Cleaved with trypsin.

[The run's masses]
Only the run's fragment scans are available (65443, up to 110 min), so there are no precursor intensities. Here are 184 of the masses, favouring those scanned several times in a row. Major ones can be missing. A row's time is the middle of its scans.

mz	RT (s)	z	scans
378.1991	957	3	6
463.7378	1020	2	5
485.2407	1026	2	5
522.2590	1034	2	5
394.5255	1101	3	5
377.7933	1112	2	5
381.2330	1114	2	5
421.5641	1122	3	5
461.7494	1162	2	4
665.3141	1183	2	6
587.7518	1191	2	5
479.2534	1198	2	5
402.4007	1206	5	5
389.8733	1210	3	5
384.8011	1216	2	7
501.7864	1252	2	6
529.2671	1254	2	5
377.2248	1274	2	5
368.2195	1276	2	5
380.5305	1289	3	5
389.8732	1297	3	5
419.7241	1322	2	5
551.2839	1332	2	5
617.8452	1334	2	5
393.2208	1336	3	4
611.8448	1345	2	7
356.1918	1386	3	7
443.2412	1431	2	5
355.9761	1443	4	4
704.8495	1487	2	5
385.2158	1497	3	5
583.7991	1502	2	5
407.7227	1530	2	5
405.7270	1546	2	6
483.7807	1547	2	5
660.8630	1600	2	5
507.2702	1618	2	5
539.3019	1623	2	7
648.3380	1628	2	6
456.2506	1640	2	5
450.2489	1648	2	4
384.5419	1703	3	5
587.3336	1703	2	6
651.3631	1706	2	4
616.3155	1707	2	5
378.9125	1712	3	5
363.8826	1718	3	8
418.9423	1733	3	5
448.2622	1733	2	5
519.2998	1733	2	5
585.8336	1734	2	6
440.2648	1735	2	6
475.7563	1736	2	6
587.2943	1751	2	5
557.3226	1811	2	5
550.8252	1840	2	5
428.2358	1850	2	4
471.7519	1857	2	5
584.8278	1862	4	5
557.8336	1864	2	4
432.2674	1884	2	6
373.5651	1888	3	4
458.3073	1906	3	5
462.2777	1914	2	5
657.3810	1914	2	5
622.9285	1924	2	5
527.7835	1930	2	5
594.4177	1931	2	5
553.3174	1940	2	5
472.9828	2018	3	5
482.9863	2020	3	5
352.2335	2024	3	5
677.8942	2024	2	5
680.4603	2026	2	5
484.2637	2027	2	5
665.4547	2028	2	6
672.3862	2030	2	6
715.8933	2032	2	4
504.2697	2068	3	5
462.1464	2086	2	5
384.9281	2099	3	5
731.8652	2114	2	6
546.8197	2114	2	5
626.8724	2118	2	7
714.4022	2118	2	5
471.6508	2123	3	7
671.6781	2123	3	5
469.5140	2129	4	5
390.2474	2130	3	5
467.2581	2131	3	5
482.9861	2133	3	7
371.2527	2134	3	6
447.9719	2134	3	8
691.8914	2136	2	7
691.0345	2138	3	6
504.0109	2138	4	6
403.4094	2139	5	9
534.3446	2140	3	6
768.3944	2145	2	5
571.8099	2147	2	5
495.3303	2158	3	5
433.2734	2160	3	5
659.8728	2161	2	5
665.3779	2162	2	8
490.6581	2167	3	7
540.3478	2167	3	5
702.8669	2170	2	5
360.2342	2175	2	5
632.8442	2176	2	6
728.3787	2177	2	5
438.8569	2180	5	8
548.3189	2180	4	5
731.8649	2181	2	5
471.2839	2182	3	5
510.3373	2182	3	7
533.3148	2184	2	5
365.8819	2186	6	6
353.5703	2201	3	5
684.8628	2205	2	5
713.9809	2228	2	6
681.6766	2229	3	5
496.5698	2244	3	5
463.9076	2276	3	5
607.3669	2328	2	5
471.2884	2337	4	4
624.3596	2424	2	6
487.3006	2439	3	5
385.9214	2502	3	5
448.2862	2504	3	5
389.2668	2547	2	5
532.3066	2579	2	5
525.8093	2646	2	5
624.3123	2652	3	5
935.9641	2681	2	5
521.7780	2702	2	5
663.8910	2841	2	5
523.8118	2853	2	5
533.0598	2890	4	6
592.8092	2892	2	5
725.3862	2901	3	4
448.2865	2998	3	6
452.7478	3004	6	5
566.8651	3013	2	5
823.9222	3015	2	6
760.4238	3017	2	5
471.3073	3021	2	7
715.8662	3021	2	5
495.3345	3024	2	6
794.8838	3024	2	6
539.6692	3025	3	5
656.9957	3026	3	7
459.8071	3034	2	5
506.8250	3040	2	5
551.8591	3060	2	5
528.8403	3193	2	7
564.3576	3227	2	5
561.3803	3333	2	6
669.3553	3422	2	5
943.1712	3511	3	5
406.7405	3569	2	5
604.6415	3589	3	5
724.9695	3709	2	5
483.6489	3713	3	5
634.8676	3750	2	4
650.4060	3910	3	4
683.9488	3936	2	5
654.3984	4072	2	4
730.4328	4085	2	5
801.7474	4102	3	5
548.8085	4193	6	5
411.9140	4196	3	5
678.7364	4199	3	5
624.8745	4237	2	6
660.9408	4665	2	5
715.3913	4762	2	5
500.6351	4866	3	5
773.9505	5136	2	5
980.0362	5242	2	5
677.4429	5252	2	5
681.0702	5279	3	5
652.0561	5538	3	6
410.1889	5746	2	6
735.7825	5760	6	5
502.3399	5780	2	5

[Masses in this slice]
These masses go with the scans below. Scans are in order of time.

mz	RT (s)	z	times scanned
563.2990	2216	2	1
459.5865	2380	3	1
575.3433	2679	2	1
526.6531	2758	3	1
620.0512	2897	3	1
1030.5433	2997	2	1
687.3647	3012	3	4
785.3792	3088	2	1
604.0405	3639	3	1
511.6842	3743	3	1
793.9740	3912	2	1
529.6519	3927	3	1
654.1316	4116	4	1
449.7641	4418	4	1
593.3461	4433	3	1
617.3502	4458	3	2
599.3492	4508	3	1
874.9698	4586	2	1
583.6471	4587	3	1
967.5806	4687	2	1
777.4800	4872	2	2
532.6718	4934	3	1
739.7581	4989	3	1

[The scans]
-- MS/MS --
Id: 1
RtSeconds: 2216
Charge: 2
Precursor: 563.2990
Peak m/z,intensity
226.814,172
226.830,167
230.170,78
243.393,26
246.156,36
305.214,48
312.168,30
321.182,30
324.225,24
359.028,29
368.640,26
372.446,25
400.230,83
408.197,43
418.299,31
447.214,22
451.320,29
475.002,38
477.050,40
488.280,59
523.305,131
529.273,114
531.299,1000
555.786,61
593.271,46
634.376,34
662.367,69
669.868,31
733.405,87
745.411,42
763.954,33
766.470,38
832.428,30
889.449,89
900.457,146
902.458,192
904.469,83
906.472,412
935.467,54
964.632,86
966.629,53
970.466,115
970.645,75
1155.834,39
Best candidate: [TMTpro]-LDEAM[Oxidation]AR [0.90]
Matched peaks: {"246.156": "y_2", "305.214": "cleaved tag", "400.230": "y_4-CH4SO", "418.299": "b_1", "529.273": "y_5-CH4SO", "531.299": "precursor-CH4SO^2", "593.271": "y_5", "634.376": "a_3", "662.367": "b_3", "733.405": "b_4"}

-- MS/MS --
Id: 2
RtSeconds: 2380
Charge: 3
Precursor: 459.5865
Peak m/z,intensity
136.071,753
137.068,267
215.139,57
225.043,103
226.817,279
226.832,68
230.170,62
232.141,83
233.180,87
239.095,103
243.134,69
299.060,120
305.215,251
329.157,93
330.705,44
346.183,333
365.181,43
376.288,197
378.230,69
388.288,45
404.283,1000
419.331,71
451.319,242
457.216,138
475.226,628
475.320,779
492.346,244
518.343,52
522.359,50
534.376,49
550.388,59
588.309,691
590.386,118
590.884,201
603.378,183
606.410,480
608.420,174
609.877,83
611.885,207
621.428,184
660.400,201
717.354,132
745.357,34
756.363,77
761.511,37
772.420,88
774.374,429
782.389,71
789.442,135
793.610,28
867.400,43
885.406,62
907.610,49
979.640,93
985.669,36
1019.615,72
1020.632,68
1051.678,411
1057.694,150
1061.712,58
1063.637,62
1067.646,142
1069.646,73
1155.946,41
Best candidate: [TMTpro]-VAQGELENGR [0.99]
Matched peaks: {"215.139": "internal-EL-CO", "232.141": "y_2", "243.134": "internal-EL", "305.215": "cleaved tag", "329.157": "y_3-NH3", "346.183": "y_3", "376.288": "a_1", "404.283": "b_1", "457.216": "y_4-H2O", "475.226": "y_4", "475.320": "b_2", "588.309": "y_5", "603.378": "b_3", "660.400": "b_4", "717.354": "y_6", "756.363": "y_7-H2O", "772.420": "b_5-NH3", "774.374": "y_7", "789.442": "b_5", "885.406": "y_8-NH3"}

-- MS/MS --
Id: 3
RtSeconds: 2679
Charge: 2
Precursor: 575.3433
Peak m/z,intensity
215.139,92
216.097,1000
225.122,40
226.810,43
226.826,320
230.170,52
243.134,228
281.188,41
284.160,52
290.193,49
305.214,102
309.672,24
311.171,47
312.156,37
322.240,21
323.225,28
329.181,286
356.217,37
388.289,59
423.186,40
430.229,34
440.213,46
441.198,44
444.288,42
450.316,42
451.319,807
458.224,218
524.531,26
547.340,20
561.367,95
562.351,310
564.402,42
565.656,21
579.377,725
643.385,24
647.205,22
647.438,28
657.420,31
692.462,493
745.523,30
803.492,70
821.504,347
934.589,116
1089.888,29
Best candidate: SQIEIQK[TMTpro] [0.99]
Matched peaks: {"215.139": "internal-IE-CO", "216.097": "b_2", "225.122": "internal-IE-H2O", "243.134": "internal-IE", "305.214": "cleaved tag", "311.171": "b_3-H2O", "312.156": "b_3-NH3", "329.181": "b_3", "356.217": "internal-IEI", "430.229": "a_4", "440.213": "b_4-H2O", "441.198": "b_4-NH3", "451.319": "y_1", "458.224": "b_4", "561.367": "y_2-H2O", "562.351": "y_2-NH3", "579.377": "y_2", "692.462": "y_3", "803.492": "y_4-H2O", "821.504": "y_4", "934.589": "y_5"}

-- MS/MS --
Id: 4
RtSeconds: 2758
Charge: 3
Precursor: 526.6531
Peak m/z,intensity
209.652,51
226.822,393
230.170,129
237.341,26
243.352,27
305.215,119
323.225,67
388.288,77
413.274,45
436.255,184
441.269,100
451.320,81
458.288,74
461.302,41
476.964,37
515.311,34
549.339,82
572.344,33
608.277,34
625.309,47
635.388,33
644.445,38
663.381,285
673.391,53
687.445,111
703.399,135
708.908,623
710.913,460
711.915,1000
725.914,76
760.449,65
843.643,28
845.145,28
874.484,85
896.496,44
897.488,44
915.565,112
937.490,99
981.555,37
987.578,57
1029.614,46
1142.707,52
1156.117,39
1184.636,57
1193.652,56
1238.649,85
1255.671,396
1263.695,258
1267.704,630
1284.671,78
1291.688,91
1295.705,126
Best candidate: [TMTpro]-MINPNPK[TMTpro]R [0.98]
Matched peaks: {"305.215": "cleaved tag", "436.255": "b_1", "458.288": "y_5^2", "515.311": "y_6^2", "549.339": "b_2", "635.388": "a_3", "663.381": "b_3", "687.445": "y_3-NH3", "874.484": "b_5", "915.565": "y_5", "1029.614": "y_6", "1142.707": "y_7"}

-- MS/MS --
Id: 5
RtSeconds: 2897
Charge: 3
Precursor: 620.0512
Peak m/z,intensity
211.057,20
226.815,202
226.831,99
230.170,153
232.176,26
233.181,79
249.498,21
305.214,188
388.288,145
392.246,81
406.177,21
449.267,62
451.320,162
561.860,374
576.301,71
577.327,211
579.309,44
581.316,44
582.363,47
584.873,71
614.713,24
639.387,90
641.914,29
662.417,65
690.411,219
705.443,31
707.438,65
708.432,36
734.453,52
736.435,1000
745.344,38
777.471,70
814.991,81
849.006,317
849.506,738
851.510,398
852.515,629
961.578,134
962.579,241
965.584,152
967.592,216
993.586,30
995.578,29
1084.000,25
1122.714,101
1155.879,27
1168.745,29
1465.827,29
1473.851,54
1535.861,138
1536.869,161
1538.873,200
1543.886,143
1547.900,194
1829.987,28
Best candidate: [TMTpro]-SGQLK[TMTpro]PGMK[TMTpro] [0.99]
Matched peaks: {"305.214": "cleaved tag", "392.246": "b_1", "449.267": "b_2", "451.320": "y_1", "561.860": "b_5^2", "577.327": "b_3", "582.363": "y_2", "584.873": "y_5^2", "639.387": "y_3", "662.417": "a_4", "690.411": "b_4", "705.443": "y_7^2", "736.435": "y_4", "1122.714": "b_5", "1168.745": "y_5"}

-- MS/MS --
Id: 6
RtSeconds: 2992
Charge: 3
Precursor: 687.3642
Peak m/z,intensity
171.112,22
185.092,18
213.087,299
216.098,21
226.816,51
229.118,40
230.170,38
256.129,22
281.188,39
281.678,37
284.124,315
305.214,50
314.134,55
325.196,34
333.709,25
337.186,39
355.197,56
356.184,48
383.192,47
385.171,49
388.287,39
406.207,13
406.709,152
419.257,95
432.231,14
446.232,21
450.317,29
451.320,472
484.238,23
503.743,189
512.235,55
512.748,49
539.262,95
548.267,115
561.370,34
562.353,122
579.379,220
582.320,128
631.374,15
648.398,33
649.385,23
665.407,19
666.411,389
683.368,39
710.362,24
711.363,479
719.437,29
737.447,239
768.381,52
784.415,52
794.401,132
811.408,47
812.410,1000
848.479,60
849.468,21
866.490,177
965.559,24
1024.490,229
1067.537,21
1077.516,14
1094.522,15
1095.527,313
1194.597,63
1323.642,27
Best candidate: [TMTpro]-NYETPDAVEASQK[TMTpro] [0.99]
Matched peaks: {"171.112": "internal-AV", "185.092": "internal-PD-CO", "213.087": "internal-PD", "216.098": "internal-SQ", "229.118": "internal-VE", "281.678": "y_2-NH3^2", "284.124": "internal-PDA", "305.214": "cleaved tag", "314.134": "internal-TPD", "325.196": "y_3-NH3^2", "333.709": "y_3^2", "383.192": "internal-PDAV", "385.171": "internal-TPDA", "419.257": "b_1", "451.320": "y_1", "512.235": "internal-PDAVE", "561.370": "y_2-H2O", "562.353": "y_2-NH3", "579.379": "y_2", "582.320": "b_2", "648.398": "y_3-H2O", "649.385": "y_3-NH3", "666.411": "y_3", "683.368": "a_3", "711.363": "b_3", "719.437": "y_4-H2O", "737.447": "y_4", "784.415": "a_4", "794.401": "b_4-H2O", "812.410": "b_4", "848.479": "y_5-H2O", "849.468": "y_5-NH3", "866.490": "y_5", "965.559": "y_6", "1024.490": "b_6", "1067.537": "a_7", "1077.516": "b_7-H2O", "1095.527": "b_7", "1194.597": "b_8", "1323.642": "b_9"}

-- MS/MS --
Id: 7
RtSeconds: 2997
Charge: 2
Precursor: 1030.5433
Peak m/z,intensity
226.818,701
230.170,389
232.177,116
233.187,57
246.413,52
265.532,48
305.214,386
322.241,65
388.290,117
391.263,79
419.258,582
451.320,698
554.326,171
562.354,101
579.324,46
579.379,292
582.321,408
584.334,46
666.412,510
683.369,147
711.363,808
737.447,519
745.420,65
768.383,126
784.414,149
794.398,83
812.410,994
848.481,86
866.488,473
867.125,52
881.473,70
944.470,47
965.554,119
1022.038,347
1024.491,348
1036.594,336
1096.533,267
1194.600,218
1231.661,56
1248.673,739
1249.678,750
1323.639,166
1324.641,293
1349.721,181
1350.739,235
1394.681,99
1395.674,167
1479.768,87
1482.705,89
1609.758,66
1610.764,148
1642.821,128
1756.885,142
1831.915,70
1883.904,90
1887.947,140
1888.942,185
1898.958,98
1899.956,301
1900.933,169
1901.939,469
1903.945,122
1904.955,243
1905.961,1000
The same neutral mass as scan 6, at another charge and at about the same time. Recurring here: that scan's b_8, b_9, y_1, y_2, y_3, y_4, y_5 and y_6.
Best candidate: [TMTpro]-NYETPDAVEASQK[TMTpro] [0.99]
Matched peaks: {"305.214": "cleaved tag", "391.263": "a_1", "419.258": "b_1", "451.320": "y_1", "554.326": "a_2", "562.354": "y_2-NH3", "579.379": "y_2", "582.321": "b_2", "666.412": "y_3", "683.369": "a_3", "711.363": "b_3", "737.447": "y_4", "784.414": "a_4", "794.398": "b_4-H2O", "812.410": "b_4", "848.481": "y_5-H2O", "866.488": "y_5", "965.554": "y_6", "1022.038": "precursor-NH3^2", "1024.491": "b_6", "1036.594": "y_7", "1194.600": "b_8", "1248.673": "y_9", "1249.678": "y_9 M+1", "1323.639": "b_9", "1349.721": "y_10", "1394.681": "b_10", "1395.674": "b_10 M+1", "1609.758": "b_12"}

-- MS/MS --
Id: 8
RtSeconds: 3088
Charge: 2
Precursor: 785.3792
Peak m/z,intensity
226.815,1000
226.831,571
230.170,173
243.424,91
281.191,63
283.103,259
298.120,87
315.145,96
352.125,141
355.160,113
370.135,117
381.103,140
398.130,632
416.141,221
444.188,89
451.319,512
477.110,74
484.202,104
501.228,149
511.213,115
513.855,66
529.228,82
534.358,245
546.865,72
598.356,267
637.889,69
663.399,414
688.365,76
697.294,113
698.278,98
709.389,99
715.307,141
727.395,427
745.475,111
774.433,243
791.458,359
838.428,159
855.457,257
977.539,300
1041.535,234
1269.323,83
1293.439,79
Best candidate: EGNDLWQEM[Oxidation]K[TMTpro] [0.99]
Matched peaks: {"283.103": "b_3-H2O", "315.145": "internal-WQ", "398.130": "b_4-H2O", "416.141": "b_4", "444.188": "internal-WQE", "451.319": "y_1", "501.228": "a_5", "511.213": "b_5-H2O", "529.228": "b_5", "534.358": "y_2-CH4SO", "598.356": "y_2", "663.399": "y_3-CH4SO", "697.294": "b_6-H2O", "698.278": "b_6-NH3", "709.389": "y_3-H2O", "715.307": "b_6", "727.395": "y_3", "791.458": "y_4-CH4SO", "838.428": "y_4-NH3", "855.457": "y_4", "977.539": "y_5-CH4SO", "1041.535": "y_5"}

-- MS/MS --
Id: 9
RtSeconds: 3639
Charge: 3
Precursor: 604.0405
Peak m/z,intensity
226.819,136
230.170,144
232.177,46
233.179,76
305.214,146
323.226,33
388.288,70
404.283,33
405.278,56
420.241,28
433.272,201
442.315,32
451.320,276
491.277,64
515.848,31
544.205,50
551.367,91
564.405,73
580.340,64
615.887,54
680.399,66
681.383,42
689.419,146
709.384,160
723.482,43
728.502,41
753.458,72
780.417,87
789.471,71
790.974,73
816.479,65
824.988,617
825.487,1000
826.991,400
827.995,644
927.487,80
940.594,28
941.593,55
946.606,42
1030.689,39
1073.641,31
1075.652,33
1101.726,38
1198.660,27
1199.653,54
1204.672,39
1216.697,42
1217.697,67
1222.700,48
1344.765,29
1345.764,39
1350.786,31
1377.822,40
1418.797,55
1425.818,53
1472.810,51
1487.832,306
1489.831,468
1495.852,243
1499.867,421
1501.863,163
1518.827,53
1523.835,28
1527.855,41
Best candidate: [TMTpro]-QFEAFK[TMTpro]K[TMTpro] [0.99]
Matched peaks: {"305.214": "cleaved tag", "405.278": "a_1", "433.272": "b_1", "442.315": "y_2^2", "451.320": "y_1", "515.848": "y_3^2", "551.367": "y_4^2", "580.340": "b_2", "615.887": "y_5^2", "680.399": "b_6^2", "681.383": "a_3", "689.419": "y_6^2", "709.384": "b_3", "780.417": "b_4", "927.487": "b_5", "1030.689": "y_3", "1101.726": "y_4"}

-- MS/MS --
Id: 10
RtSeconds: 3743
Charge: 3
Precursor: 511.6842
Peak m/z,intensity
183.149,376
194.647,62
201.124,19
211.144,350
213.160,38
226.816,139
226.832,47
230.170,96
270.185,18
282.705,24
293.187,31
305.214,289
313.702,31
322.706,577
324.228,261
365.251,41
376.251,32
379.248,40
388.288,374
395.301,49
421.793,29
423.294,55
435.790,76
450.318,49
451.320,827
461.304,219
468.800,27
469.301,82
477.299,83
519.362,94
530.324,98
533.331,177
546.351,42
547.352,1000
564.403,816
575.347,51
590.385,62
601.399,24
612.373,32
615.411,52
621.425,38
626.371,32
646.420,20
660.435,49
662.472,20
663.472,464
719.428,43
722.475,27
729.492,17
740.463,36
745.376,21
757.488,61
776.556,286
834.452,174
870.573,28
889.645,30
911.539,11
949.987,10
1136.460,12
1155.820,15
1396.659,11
Best candidate: NK[TMTpro]PILVIK[TMTpro] [0.99]
Matched peaks: {"183.149": "internal-PI-CO", "211.144": "internal-PI", "213.160": "internal-LV", "282.705": "y_2^2", "305.214": "cleaved tag", "313.702": "b_3-H2O^2", "322.706": "b_3^2", "324.228": "internal-PIL", "379.248": "b_4^2", "423.294": "internal-PILV", "435.790": "b_5^2", "451.320": "y_1", "519.362": "a_2", "530.324": "b_2-NH3", "547.352": "b_2", "564.403": "y_2", "663.472": "y_3", "729.492": "a_4", "740.463": "b_4-NH3", "757.488": "b_4", "776.556": "y_4", "870.573": "b_5", "889.645": "y_5"}

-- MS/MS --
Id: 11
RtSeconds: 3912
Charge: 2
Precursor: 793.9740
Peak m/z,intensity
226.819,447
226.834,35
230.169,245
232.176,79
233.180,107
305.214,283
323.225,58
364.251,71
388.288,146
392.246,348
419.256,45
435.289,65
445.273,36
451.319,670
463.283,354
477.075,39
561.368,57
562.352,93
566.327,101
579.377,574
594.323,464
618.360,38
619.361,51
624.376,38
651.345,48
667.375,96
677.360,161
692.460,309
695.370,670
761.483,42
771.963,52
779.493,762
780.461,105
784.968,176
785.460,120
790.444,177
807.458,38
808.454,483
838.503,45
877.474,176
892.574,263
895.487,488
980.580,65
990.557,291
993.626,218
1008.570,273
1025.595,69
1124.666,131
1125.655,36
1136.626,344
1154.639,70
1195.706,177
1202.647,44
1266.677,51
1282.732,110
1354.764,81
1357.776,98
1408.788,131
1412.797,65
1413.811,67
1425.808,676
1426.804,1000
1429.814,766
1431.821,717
Best candidate: [TMTpro]-SAMTISLQK[TMTpro] [0.99]
Matched peaks: {"305.214": "cleaved tag", "364.251": "a_1", "392.246": "b_1", "435.289": "a_2", "445.273": "b_2-H2O", "451.319": "y_1", "463.283": "b_2", "561.368": "y_2-H2O", "562.352": "y_2-NH3", "566.327": "a_3", "579.377": "y_2", "594.323": "b_3", "667.375": "a_4", "677.360": "b_4-H2O", "692.460": "y_3", "695.370": "b_4", "761.483": "y_4-H2O", "779.493": "y_4", "780.461": "a_5", "784.968": "precursor-H2O^2", "785.460": "precursor-NH3^2", "790.444": "b_5-H2O", "808.454": "b_5", "877.474": "b_6-H2O", "892.574": "y_5", "895.487": "b_6", "980.580": "a_7", "990.557": "b_7-H2O", "993.626": "y_6", "1008.570": "b_7", "1124.666": "y_7", "1136.626": "b_8", "1195.706": "y_8"}

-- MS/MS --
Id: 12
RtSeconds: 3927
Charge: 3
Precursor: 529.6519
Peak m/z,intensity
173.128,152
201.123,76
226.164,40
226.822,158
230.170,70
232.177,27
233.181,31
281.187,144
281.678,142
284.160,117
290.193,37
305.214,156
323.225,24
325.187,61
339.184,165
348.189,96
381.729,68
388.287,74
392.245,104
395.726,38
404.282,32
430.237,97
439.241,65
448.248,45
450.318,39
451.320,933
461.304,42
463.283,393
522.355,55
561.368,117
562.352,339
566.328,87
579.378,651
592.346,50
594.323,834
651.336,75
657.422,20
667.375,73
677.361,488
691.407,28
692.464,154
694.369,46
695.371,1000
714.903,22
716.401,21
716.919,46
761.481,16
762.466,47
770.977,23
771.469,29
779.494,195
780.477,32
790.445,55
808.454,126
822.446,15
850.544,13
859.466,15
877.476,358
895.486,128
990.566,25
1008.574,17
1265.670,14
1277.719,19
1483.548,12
Same neutral mass as scan 11, at another charge and at about the same time. The peaks in common include that scan's b_4, b_5, b_6, b_7, y_1, y_2, y_3 and y_4.
Best candidate: [TMTpro]-SAMTISLQK[TMTpro] [0.99]
Matched peaks: {"173.128": "internal-IS-CO", "201.123": "internal-IS", "226.164": "y_1^2", "281.678": "y_2-NH3^2", "290.193": "y_2^2", "305.214": "cleaved tag", "392.245": "b_1", "451.320": "y_1", "463.283": "b_2", "561.368": "y_2-H2O", "562.352": "y_2-NH3", "566.328": "a_3", "579.378": "y_2", "594.323": "b_3", "667.375": "a_4", "677.361": "b_4-H2O", "692.464": "y_3", "695.371": "b_4", "761.481": "y_4-H2O", "762.466": "y_4-NH3", "779.494": "y_4", "790.445": "b_5-H2O", "808.454": "b_5", "877.476": "b_6-H2O", "895.486": "b_6", "990.566": "b_7-H2O", "1008.574": "b_7"}

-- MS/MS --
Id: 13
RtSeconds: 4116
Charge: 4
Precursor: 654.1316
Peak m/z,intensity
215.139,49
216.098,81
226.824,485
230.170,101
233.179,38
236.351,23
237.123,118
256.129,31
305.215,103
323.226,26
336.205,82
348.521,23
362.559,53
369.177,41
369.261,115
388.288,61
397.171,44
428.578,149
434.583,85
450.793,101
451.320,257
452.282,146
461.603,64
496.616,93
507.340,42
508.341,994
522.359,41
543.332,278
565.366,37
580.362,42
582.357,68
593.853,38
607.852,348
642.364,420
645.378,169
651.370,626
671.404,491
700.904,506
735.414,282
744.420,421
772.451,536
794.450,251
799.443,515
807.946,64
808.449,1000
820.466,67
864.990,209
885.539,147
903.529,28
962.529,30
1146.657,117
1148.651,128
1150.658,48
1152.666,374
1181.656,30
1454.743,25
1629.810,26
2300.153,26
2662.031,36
Best candidate: [TMTpro]-K[TMTpro]YGQESVSQIITYGK[TMTpro] [0.99]
Matched peaks: {"215.139": "internal-IT", "216.098": "internal-SQ", "305.215": "cleaved tag", "336.205": "y_3^2", "369.261": "b_1^2", "450.793": "b_2^2", "451.320": "y_1", "508.341": "y_2", "543.332": "b_4^2", "607.852": "b_5^2", "642.364": "b_6-H2O^2", "651.370": "b_6^2", "671.404": "y_3", "700.904": "b_7^2", "735.414": "b_8-H2O^2", "744.420": "b_8^2", "772.451": "y_4", "799.443": "b_9-H2O^2", "808.449": "b_9^2", "864.990": "b_10^2", "885.539": "y_5"}

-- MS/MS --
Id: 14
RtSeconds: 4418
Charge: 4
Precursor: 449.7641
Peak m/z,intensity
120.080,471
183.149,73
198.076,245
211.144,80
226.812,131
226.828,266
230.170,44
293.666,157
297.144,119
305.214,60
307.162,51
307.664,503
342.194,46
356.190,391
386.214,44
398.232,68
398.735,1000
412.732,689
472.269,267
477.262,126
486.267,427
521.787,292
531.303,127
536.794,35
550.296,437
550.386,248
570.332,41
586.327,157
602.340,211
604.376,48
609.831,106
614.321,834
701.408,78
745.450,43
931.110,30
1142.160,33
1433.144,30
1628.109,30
Best candidate: [TMTpro]-DGHPLFAGFVK[TMTpro] [0.99]
Matched peaks: {"120.080": "F immonium", "183.149": "internal-PL-CO", "211.144": "internal-PL", "305.214": "cleaved tag", "307.664": "b_3^2", "356.190": "b_4^2", "412.732": "b_5^2", "477.262": "b_2", "486.267": "b_6^2", "521.787": "b_7^2", "550.296": "b_8^2", "550.386": "y_2", "586.327": "a_3", "614.321": "b_3"}

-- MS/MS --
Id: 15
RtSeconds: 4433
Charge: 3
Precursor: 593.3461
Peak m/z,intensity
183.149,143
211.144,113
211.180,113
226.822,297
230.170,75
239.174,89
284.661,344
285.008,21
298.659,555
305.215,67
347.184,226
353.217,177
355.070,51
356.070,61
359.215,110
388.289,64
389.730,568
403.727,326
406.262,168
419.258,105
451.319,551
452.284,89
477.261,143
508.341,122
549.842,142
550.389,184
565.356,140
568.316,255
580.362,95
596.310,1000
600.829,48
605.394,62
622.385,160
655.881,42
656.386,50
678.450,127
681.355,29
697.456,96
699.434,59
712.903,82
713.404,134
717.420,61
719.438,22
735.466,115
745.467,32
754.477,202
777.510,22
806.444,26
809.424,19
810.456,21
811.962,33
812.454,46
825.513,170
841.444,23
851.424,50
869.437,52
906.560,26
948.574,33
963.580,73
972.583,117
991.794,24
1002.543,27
Relative to scan 14, this peptide measures about 18.01 Da lighter. Recurring here: that scan's y_2. Shifted by that mass, divided by the ion's charge: scan 14's b_3 to 596.310, b_3^2 to 298.659, b_4^2 to 347.184, b_5^2 to 403.727, b_6^2 to 477.261.
Best candidate: [TMTpro]-D[Dehydrated]GHPLFAGFVK[TMTpro] [0.85]
Matched peaks: {"183.149": "internal-PL-CO", "211.144": "internal-PL", "298.659": "b_3^2", "305.215": "cleaved tag", "347.184": "b_4^2", "403.727": "b_5^2", "451.319": "y_1", "477.261": "b_6^2", "550.389": "y_2", "568.316": "a_3", "596.310": "b_3", "697.456": "y_3", "754.477": "y_4", "806.444": "b_5", "825.513": "y_5", "972.583": "y_6"}

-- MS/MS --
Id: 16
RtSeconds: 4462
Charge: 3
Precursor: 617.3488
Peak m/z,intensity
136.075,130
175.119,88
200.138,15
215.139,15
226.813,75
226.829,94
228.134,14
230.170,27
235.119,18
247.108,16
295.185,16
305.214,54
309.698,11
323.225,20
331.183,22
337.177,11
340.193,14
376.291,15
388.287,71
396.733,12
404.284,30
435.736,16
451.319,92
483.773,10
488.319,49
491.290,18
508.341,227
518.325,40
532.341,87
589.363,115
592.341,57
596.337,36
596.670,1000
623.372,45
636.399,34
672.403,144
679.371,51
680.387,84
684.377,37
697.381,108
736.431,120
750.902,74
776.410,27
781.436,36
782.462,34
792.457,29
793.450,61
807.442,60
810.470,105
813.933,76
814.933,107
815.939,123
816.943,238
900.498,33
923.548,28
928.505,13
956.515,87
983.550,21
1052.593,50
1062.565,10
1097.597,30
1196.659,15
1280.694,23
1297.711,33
Best candidate: [TMTpro]-VNAFYGLTGDGK[TMTpro] [0.65]; else [TMTpro]-VNAFYGITGDGK[TMTpro] [0.30]
These differ only by I and L, which have the same mass.
Matched peaks under the best match: {"136.075": "Y immonium", "305.214": "cleaved tag", "376.291": "a_1", "404.284": "b_1", "451.319": "y_1", "508.341": "y_2", "518.325": "b_2", "589.363": "b_3", "623.372": "y_3", "680.387": "y_4", "736.431": "b_4", "781.436": "y_5", "956.515": "b_6"}
Another precursor seems to contribute: [TMTpro]-FGTSLIEYQGK[TMTpro], 3+, precursor 617.69. Ions: y_3 636.399, b_4 697.381, b_5 810.470, b_6 923.548, y_5 928.505, b_7 1052.593

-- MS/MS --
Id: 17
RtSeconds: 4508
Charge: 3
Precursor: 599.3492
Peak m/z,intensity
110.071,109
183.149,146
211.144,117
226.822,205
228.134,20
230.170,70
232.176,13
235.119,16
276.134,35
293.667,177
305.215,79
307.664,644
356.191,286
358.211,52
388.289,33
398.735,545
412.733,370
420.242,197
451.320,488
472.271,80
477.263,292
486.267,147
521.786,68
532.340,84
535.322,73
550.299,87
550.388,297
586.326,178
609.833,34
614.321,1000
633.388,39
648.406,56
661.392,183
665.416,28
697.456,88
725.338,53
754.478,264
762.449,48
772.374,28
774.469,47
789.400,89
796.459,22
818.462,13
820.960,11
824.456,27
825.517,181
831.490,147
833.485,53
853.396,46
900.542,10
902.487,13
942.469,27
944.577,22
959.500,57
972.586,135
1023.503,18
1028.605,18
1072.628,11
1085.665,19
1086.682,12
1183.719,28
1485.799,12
Same neutral mass as scan 14, in a different charge state. Recurring here: that scan's b_3, b_3^2, b_4^2, b_5^2, b_6^2, b_7^2, b_8^2 and y_2.
Best candidate: [TMTpro]-DGHPLFAGFVK[TMTpro] [0.99]
Matched peaks: {"110.071": "H immonium", "183.149": "internal-PL-CO", "211.144": "internal-PL", "235.119": "internal-HP", "276.134": "internal-FAG", "305.215": "cleaved tag", "307.664": "b_3^2", "356.191": "b_4^2", "358.211": "internal-PLF", "412.733": "b_5^2", "420.242": "b_1", "451.320": "y_1", "477.263": "b_2", "486.267": "b_6^2", "521.786": "b_7^2", "550.299": "b_8^2", "550.388": "y_2", "586.326": "a_3", "614.321": "b_3", "697.456": "y_3", "754.478": "y_4", "796.459": "a_5", "824.456": "b_5", "825.517": "y_5", "972.586": "y_6", "1085.665": "y_7"}

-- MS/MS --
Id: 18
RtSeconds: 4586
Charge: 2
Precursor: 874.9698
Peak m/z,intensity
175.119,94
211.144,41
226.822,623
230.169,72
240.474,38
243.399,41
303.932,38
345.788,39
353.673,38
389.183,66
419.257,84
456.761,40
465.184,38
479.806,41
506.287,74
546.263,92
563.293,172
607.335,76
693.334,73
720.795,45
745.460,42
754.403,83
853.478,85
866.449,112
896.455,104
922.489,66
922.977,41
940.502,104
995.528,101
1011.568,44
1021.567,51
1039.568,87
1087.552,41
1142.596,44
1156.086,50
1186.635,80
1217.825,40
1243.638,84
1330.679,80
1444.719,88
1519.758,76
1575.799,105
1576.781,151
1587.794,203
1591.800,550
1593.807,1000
Best candidate: [TMTpro]-NSTFVSVFPGAYR [0.99]
Matched peaks: {"175.119": "y_1", "389.183": "internal-PGAY", "419.257": "b_1", "506.287": "b_2", "546.263": "y_5-NH3", "563.293": "y_5", "607.335": "b_3", "693.334": "y_6-NH3", "754.403": "b_4", "853.478": "b_5", "866.449": "precursor-NH3^2", "896.455": "y_8", "922.489": "b_6-H2O", "940.502": "b_6", "995.528": "y_9", "1021.567": "b_7-H2O", "1039.568": "b_7", "1142.596": "y_10", "1186.635": "b_8", "1243.638": "y_11", "1330.679": "y_12"}

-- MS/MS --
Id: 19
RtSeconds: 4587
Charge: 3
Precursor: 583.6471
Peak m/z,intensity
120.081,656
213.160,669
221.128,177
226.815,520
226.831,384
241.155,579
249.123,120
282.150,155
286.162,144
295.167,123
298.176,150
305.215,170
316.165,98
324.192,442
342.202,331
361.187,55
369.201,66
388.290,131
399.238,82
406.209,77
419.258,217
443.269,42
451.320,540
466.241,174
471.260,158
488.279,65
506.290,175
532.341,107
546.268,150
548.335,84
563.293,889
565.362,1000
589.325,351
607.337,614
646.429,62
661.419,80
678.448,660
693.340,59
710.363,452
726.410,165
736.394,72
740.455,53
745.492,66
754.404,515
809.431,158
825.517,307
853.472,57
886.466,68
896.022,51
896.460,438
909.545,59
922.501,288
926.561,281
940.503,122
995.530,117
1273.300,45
Same neutral mass as scan 18, at another charge and at about the same time. Shared peaks include that scan's b_2, b_3, b_4, b_5, b_6, y_5, y_8 and y_9.
Best candidate: [TMTpro]-NSTFVSVFPGAYR [0.99]
Matched peaks: {"120.081": "F immonium", "221.128": "internal-TF-CO", "249.123": "internal-TF", "282.150": "y_5^2", "305.215": "cleaved tag", "419.258": "b_1", "466.241": "y_4", "488.279": "b_2-H2O", "506.290": "b_2", "546.268": "y_5-NH3", "563.293": "y_5", "589.325": "b_3-H2O", "607.337": "b_3", "693.340": "y_6-NH3", "710.363": "y_6", "726.410": "a_4", "736.394": "b_4-H2O", "754.404": "b_4", "809.431": "y_7", "853.472": "b_5", "896.460": "y_8", "922.501": "b_6-H2O", "940.503": "b_6", "995.530": "y_9"}

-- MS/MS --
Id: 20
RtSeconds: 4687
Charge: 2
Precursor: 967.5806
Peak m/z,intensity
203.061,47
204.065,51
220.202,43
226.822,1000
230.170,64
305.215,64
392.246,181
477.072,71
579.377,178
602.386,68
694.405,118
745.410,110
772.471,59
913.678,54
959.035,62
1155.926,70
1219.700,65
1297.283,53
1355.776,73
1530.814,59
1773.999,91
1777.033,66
Best candidate: [TMTpro]-SPLLGQNLLDQK[TMTpro] [0.90]
Matched peaks: {"305.215": "cleaved tag", "392.246": "b_1", "579.377": "y_2", "602.386": "b_3", "694.405": "y_3", "1219.700": "y_8", "1355.776": "b_10"}

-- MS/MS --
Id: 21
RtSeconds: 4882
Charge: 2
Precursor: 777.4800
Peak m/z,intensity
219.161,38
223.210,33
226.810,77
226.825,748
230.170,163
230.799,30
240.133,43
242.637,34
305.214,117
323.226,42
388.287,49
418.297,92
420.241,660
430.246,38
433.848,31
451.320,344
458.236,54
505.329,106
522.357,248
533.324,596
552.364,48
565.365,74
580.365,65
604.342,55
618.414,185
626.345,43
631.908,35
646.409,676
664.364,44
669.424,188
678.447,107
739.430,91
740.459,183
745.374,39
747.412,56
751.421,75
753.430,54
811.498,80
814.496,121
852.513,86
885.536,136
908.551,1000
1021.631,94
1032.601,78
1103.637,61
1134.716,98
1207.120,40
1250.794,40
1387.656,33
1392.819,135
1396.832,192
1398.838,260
Best candidate: [TMTpro]-N[Deamidated]LLPAAFAK[TMTpro] [0.99]
Matched peaks: {"240.133": "internal-PAA", "305.214": "cleaved tag", "420.241": "b_1", "451.320": "y_1", "458.236": "internal-PAAFA", "505.329": "a_2", "522.357": "y_2", "533.324": "b_2", "618.414": "a_3", "646.409": "b_3", "669.424": "y_3", "740.459": "y_4", "811.498": "y_5", "814.496": "b_5", "885.536": "b_6", "908.551": "y_6", "1021.631": "y_7", "1032.601": "b_7", "1103.637": "b_8", "1134.716": "y_8"}

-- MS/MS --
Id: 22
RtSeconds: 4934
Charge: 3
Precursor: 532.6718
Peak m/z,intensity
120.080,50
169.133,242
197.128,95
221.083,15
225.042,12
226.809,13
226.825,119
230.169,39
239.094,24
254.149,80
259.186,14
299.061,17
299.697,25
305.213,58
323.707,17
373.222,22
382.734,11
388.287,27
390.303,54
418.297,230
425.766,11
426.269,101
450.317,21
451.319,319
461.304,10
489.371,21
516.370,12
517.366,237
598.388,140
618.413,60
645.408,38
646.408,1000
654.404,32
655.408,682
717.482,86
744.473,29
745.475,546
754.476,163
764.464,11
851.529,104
Best candidate: [TMTpro]-LVEVPVGFK[TMTpro] [0.99]
Matched peaks: {"120.080": "F immonium", "169.133": "internal-VP-CO", "197.128": "internal-VP", "254.149": "internal-PVG", "299.697": "y_2^2", "305.213": "cleaved tag", "390.303": "a_1", "418.297": "b_1", "426.269": "y_5^2", "451.319": "y_1", "489.371": "a_2", "517.366": "b_2", "598.388": "y_2", "618.413": "a_3", "646.408": "b_3", "655.408": "y_3", "717.482": "a_4", "745.475": "b_4", "754.476": "y_4", "851.529": "y_5"}

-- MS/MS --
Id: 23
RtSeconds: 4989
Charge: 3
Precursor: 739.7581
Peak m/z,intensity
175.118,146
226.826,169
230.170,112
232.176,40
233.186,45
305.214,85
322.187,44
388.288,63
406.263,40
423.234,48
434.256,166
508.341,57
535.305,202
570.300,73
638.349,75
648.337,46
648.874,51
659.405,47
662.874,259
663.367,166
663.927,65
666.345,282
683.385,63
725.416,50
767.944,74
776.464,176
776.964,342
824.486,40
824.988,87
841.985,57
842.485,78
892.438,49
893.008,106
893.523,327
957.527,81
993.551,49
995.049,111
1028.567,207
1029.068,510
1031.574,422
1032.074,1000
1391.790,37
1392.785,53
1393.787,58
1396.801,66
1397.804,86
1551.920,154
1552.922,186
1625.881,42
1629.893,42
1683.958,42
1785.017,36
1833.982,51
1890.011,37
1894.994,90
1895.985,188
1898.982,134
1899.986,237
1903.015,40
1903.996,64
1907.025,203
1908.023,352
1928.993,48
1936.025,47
Best candidate: [TMTpro]-ETMPEK[TMTpro]PLLFTFR [0.99]
Matched peaks: {"175.118": "y_1", "305.214": "cleaved tag", "322.187": "y_2", "406.263": "a_1", "423.234": "y_3", "434.256": "b_1", "535.305": "b_2", "570.300": "y_4", "638.349": "a_3", "648.337": "b_3-H2O", "659.405": "internal-PEK[TMTpro]", "662.874": "b_6^2", "666.345": "b_3", "683.385": "y_5", "767.944": "b_8^2", "776.464": "y_10^2", "824.486": "b_9^2", "841.985": "y_11^2", "842.485": "y_11^2 M+1", "892.438": "b_5", "893.523": "y_7", "1551.920": "y_10", "1552.922": "y_10 M+1"}

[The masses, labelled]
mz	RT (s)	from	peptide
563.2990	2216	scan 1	[TMTpro]-LDEAM[Oxidation]AR
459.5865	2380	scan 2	[TMTpro]-VAQGELENGR
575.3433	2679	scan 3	SQIEIQK[TMTpro]
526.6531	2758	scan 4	[TMTpro]-MINPNPK[TMTpro]R
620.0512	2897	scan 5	[TMTpro]-SGQLK[TMTpro]PGMK[TMTpro]
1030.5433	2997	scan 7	[TMTpro]-NYETPDAVEASQK[TMTpro]
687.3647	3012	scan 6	[TMTpro]-NYETPDAVEASQK[TMTpro]
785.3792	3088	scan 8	EGNDLWQEM[Oxidation]K[TMTpro]
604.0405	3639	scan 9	[TMTpro]-QFEAFK[TMTpro]K[TMTpro]
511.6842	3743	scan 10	NK[TMTpro]PILVIK[TMTpro]
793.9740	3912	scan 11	[TMTpro]-SAMTISLQK[TMTpro]
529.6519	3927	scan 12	[TMTpro]-SAMTISLQK[TMTpro]
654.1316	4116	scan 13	[TMTpro]-K[TMTpro]YGQESVSQIITYGK[TMTpro]
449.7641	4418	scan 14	[TMTpro]-DGHPLFAGFVK[TMTpro]
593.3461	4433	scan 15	[TMTpro]-D[Dehydrated]GHPLFAGFVK[TMTpro]
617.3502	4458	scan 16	[TMTpro]-VNAFYGLTGDGK[TMTpro] (I or L uncertain)
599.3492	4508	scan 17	[TMTpro]-DGHPLFAGFVK[TMTpro]
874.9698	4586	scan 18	[TMTpro]-NSTFVSVFPGAYR
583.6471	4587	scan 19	[TMTpro]-NSTFVSVFPGAYR
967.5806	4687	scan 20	[TMTpro]-SPLLGQNLLDQK[TMTpro]
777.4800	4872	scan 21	[TMTpro]-N[Deamidated]LLPAAFAK[TMTpro]
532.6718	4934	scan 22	[TMTpro]-LVEVPVGFK[TMTpro]
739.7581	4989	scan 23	[TMTpro]-ETMPEK[TMTpro]PLLFTFR